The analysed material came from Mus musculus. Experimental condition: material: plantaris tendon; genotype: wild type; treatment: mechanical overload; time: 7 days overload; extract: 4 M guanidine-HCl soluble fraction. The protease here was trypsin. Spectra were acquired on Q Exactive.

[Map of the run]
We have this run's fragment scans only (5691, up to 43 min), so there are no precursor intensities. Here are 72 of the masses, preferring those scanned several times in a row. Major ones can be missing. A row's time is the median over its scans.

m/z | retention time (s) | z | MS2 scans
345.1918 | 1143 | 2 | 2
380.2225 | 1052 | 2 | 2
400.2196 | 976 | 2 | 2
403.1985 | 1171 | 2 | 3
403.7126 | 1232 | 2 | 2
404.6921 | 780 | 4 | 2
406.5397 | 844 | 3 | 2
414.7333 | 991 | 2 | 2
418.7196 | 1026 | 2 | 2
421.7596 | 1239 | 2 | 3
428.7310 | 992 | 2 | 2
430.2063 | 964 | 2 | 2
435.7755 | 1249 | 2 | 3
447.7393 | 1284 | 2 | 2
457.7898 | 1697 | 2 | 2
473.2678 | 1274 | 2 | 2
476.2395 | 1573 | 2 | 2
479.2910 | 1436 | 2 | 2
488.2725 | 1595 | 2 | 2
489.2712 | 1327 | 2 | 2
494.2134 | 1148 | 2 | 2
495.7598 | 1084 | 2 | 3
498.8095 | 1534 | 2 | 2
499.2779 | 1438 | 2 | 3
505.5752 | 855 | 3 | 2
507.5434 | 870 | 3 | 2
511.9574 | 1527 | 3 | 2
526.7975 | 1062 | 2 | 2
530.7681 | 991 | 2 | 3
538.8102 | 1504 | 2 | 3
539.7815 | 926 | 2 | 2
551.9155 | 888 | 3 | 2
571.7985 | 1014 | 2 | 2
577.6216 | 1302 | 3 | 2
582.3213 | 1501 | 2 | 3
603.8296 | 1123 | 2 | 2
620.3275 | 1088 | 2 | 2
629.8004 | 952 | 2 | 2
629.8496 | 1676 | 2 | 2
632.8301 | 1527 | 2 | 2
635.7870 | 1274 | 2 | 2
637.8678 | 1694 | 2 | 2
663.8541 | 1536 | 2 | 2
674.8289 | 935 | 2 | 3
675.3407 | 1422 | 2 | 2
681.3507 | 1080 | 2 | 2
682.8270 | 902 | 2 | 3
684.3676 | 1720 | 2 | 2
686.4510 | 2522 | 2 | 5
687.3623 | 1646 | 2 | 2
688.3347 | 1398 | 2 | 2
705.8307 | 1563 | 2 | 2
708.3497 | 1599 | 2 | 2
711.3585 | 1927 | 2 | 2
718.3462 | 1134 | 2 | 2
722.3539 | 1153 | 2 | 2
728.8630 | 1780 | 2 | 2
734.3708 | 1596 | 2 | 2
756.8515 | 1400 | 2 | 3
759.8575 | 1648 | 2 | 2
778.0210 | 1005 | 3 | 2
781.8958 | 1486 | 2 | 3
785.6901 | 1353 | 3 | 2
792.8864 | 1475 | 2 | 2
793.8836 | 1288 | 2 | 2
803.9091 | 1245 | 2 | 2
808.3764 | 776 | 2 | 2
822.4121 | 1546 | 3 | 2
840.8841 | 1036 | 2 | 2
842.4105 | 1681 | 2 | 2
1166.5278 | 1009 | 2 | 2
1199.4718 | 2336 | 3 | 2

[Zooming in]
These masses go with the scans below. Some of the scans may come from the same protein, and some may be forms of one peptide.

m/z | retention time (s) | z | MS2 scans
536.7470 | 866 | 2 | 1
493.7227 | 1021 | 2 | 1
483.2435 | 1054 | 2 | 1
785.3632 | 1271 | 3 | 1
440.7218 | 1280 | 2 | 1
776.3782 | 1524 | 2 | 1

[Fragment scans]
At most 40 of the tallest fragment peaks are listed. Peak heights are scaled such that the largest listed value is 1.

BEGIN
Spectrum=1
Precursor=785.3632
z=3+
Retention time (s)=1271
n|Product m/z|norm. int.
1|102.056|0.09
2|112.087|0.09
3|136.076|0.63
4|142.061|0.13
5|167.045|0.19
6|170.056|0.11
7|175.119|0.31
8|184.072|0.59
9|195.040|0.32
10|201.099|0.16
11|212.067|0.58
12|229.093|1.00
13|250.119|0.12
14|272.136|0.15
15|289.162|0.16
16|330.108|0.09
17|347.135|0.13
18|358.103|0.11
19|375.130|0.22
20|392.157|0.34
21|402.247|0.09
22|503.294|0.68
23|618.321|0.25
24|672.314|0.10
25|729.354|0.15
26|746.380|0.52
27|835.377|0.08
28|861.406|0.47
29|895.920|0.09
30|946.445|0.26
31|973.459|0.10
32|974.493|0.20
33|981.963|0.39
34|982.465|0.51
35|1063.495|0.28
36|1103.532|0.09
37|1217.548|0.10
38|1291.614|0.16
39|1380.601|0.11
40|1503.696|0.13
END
Identified fragments: 175.119 -> y1 +R, 289.162 -> y2 +N, 402.247 -> y3 +I, 503.294 -> y4 +T, 618.321 -> y5 +D, 746.380 -> y6 +Q, 861.406 -> y7 +D, 974.493 -> y8 +I, 1103.532 -> y9 +E, 1291.614 -> y11 +ST, 1503.696 -> y13 +PD, 895.920 -> y15++ +MR, 946.445 -> y16++ +T, 981.963 -> y17++ +A, 1063.495 -> y18++ +Y, 229.093 -> b2 +NN, 392.157 -> b3 +Y, 272.136 -> y2-NH3, 729.354 -> y6-NH3, 973.459 -> y17-NH3++, 212.067 -> b2-NH3, 375.130 -> b3-NH3, 201.099 -> a2, 102.056 -> immonium E, 112.087 -> immonium R-NH3, 136.076 -> immonium Y, 982.465 -> y17++ isotope
Putative peptide: NNYATMRPDSTEIDQDTINR, 99%

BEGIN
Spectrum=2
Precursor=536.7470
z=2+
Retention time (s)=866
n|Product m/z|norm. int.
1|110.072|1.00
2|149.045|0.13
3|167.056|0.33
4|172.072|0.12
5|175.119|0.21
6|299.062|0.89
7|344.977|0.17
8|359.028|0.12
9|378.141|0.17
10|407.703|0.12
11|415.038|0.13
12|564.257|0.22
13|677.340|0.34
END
Identified fragments: 175.119 -> y1 +R, 564.257 -> y4 +C(cam)TQ, 677.340 -> y5 +L, 407.703 -> y6++ +H, 378.141 -> b3-H2O, 110.072 -> immonium H
Putative peptide: EEHLC(cam)TQR, 95%

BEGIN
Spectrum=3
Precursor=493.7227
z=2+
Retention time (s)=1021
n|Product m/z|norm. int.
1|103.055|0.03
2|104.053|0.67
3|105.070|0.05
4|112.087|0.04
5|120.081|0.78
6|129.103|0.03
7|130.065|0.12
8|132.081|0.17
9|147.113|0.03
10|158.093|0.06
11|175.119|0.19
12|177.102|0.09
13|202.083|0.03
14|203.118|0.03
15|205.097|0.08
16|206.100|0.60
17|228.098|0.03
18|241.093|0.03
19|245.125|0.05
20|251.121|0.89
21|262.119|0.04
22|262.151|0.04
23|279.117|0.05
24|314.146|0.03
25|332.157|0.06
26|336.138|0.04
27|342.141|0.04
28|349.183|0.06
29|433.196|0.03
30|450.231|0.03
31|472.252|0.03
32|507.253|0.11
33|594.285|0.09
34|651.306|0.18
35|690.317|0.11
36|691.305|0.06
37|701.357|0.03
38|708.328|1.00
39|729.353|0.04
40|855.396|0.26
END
Identified fragments: 175.119 -> y1 +R, 262.151 -> y2 +S, 349.183 -> y3 +S, 450.231 -> y4 +T, 507.253 -> y5 +G, 594.285 -> y6 +S, 651.306 -> y7 +G, 708.328 -> y8 +G, 855.396 -> y9 +F, 279.117 -> b2 +MF, 336.138 -> b3 +G, 158.093 -> y1-NH3, 245.125 -> y2-NH3, 332.157 -> y3-NH3, 690.317 -> y8-H2O, 691.305 -> y8-NH3, 251.121 -> a2, 177.102 -> internal FG-CO, 202.083 -> internal GGS, 205.097 -> internal FG, 262.119 -> internal FGG, 104.053 -> immonium M, 112.087 -> immonium R-NH3, 120.081 -> immonium F
Putative peptide: MFGGSGTSSR, 99%

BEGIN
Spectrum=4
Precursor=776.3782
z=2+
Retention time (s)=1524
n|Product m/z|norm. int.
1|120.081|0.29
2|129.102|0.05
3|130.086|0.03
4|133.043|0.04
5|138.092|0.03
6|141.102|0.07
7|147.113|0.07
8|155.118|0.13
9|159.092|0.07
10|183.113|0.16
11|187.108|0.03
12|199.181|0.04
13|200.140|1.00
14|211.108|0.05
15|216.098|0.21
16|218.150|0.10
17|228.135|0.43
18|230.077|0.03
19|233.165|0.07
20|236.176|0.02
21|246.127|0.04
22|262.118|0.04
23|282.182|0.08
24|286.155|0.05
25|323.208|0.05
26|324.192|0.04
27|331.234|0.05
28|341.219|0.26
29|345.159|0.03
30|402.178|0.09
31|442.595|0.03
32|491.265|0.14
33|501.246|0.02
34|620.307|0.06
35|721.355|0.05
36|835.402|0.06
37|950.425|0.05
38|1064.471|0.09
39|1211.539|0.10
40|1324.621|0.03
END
Identified fragments: 147.113 -> y1 +K, 218.150 -> y2 +A, 331.234 -> y3 +L, 491.265 -> y4 +C(cam), 620.307 -> y5 +E, 721.355 -> y6 +T, 835.402 -> y7 +N, 950.425 -> y8 +D, 1064.471 -> y9 +N, 1211.539 -> y10 +F, 1324.621 -> y11 +L, 228.135 -> b2 +NL, 341.219 -> b3 +L, 129.102 -> y1-H2O, 130.086 -> y1-NH3, 211.108 -> b2-NH3, 323.208 -> b3-H2O, 324.192 -> b3-NH3, 200.140 -> a2, 216.098 -> internal NT, 230.077 -> internal ND, 262.118 -> internal FN, 345.159 -> internal C(cam)LA, 120.081 -> immonium F, 133.043 -> immonium C(cam)
Putative peptide: NLLFNDNTEC(cam)LAK, 99%

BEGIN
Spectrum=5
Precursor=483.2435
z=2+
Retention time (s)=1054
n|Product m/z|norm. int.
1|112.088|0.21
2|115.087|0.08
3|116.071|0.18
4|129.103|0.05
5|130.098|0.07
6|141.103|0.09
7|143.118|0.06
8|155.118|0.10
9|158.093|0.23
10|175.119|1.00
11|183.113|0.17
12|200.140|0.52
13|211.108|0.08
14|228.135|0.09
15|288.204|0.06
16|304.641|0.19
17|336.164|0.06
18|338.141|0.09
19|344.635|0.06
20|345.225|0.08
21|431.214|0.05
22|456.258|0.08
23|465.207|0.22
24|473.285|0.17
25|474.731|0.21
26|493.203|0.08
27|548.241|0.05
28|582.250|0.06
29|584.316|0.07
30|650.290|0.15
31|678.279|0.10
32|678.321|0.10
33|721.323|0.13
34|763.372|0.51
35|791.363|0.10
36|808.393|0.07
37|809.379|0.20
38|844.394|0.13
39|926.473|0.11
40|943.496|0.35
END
Identified fragments: 175.119 -> y1 +R, 288.204 -> y2 +L, 345.225 -> y3 +G, 473.285 -> y4 +Q, 228.135 -> b2 +NL, 493.203 -> b4 +NE(na), 678.279 -> b6 +QG, 791.363 -> b7 +L, 158.093 -> y1-NH3, 456.258 -> y4-NH3, 721.323 -> y6-NH3, 211.108 -> b2-NH3, 200.140 -> a2, 465.207 -> a4, 650.290 -> a6, 763.372 -> a7, 474.731 -> p-NH3++, 112.088 -> immonium R-NH3
Putative peptide: NLNEQGLR + a sodium ion in place of a proton (+21.982 Da) (site open), 90%

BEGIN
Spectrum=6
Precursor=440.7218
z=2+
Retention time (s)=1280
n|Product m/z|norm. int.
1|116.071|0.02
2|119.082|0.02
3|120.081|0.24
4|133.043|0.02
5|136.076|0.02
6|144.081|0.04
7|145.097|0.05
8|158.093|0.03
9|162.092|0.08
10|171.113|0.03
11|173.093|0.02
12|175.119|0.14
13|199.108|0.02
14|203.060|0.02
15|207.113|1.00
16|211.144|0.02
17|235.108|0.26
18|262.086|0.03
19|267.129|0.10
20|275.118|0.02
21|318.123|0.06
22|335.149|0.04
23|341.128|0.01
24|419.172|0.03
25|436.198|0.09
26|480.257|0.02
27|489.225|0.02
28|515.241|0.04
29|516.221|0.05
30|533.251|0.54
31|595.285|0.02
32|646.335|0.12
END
Identified fragments: 175.119 -> y1 +R, 335.149 -> y2 +C(cam), 436.198 -> y3 +T, 533.251 -> y4 +P, 267.129 -> y4++, 646.335 -> y5 +L, 235.108 -> b2 +SF, 158.093 -> y1-NH3, 318.123 -> y2-NH3, 419.172 -> y3-NH3, 515.241 -> y4-H2O, 516.221 -> y4-NH3, 207.113 -> a2, 171.113 -> internal PT-CO, 199.108 -> internal PT, 211.144 -> internal LP, 262.086 -> internal TC(cam), 120.081 -> immonium F, 133.043 -> immonium C(cam)
Putative peptide: SFLPTC(cam)R, 99%

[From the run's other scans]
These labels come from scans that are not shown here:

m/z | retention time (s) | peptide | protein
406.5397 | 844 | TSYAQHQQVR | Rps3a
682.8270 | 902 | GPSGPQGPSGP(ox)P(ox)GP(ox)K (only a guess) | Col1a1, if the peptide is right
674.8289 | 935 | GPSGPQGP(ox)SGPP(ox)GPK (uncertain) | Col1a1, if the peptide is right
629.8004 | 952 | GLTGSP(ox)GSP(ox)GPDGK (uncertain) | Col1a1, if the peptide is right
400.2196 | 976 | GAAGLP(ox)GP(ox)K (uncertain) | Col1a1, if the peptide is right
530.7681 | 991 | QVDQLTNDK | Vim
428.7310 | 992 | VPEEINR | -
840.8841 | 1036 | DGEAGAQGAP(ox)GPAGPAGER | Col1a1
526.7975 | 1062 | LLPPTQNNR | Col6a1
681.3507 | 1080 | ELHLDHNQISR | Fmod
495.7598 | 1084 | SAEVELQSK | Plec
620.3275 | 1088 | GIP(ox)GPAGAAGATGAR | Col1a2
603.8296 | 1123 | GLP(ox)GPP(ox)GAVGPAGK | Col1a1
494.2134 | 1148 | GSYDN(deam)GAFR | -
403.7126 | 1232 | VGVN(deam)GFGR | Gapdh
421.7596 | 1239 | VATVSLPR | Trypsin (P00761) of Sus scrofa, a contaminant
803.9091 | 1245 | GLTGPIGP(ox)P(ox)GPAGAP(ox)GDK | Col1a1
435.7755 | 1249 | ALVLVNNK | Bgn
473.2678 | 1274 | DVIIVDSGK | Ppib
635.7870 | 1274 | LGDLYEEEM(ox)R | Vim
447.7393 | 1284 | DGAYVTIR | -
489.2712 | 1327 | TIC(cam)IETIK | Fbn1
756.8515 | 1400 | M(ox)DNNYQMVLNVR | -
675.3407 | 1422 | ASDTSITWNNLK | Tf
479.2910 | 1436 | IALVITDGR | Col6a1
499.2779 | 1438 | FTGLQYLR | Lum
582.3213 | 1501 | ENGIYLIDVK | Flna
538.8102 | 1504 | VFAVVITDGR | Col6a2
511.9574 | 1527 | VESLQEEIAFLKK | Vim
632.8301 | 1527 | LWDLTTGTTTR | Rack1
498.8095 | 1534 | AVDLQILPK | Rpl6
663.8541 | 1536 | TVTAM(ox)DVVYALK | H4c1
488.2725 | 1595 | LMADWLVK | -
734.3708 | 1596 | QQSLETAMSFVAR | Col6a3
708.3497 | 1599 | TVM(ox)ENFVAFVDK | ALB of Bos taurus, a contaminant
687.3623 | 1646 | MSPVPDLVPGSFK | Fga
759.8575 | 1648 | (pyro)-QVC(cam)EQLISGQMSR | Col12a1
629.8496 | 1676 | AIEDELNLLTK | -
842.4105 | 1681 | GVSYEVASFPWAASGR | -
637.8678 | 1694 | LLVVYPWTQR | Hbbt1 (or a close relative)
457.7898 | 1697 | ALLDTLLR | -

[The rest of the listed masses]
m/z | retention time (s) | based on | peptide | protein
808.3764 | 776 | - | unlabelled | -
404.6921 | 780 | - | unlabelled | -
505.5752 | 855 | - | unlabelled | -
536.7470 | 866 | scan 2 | EEHLC(cam)TQR | Tpm3-rs7
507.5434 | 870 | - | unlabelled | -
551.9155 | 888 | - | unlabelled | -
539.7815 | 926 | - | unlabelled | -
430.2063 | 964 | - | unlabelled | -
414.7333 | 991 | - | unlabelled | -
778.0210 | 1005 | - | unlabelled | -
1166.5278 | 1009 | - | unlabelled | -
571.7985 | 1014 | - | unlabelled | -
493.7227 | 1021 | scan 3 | MFGGSGTSSR | Vim
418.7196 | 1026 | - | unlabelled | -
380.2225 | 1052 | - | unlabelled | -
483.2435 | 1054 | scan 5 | NLNEQGLR with a sodium ion in place of a proton (+21.982 Da); the site is not settled | Col6a2
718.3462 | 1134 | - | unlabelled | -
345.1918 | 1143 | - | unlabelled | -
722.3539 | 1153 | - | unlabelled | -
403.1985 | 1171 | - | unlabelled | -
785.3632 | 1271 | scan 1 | NNYATMRPDSTEIDQDTINR | Col6a2
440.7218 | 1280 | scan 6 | SFLPTC(cam)R | Apoh
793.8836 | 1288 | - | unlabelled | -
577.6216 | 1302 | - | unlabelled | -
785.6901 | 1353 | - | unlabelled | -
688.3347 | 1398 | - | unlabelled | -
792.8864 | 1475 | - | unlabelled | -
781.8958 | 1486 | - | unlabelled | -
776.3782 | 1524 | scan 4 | NLLFNDNTEC(cam)LAK | Ltf
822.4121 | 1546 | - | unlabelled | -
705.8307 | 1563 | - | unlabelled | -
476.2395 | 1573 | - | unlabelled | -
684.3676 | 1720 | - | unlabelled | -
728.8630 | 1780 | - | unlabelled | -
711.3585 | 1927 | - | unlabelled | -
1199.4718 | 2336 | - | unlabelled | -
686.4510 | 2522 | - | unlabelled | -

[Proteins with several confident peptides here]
- Scans 1 and 5: 2 peptides of Collagen alpha-2(VI) chain (Col6a2, Q02788). These scans cover residues 210-217 and 229-248 of its 1034 residues.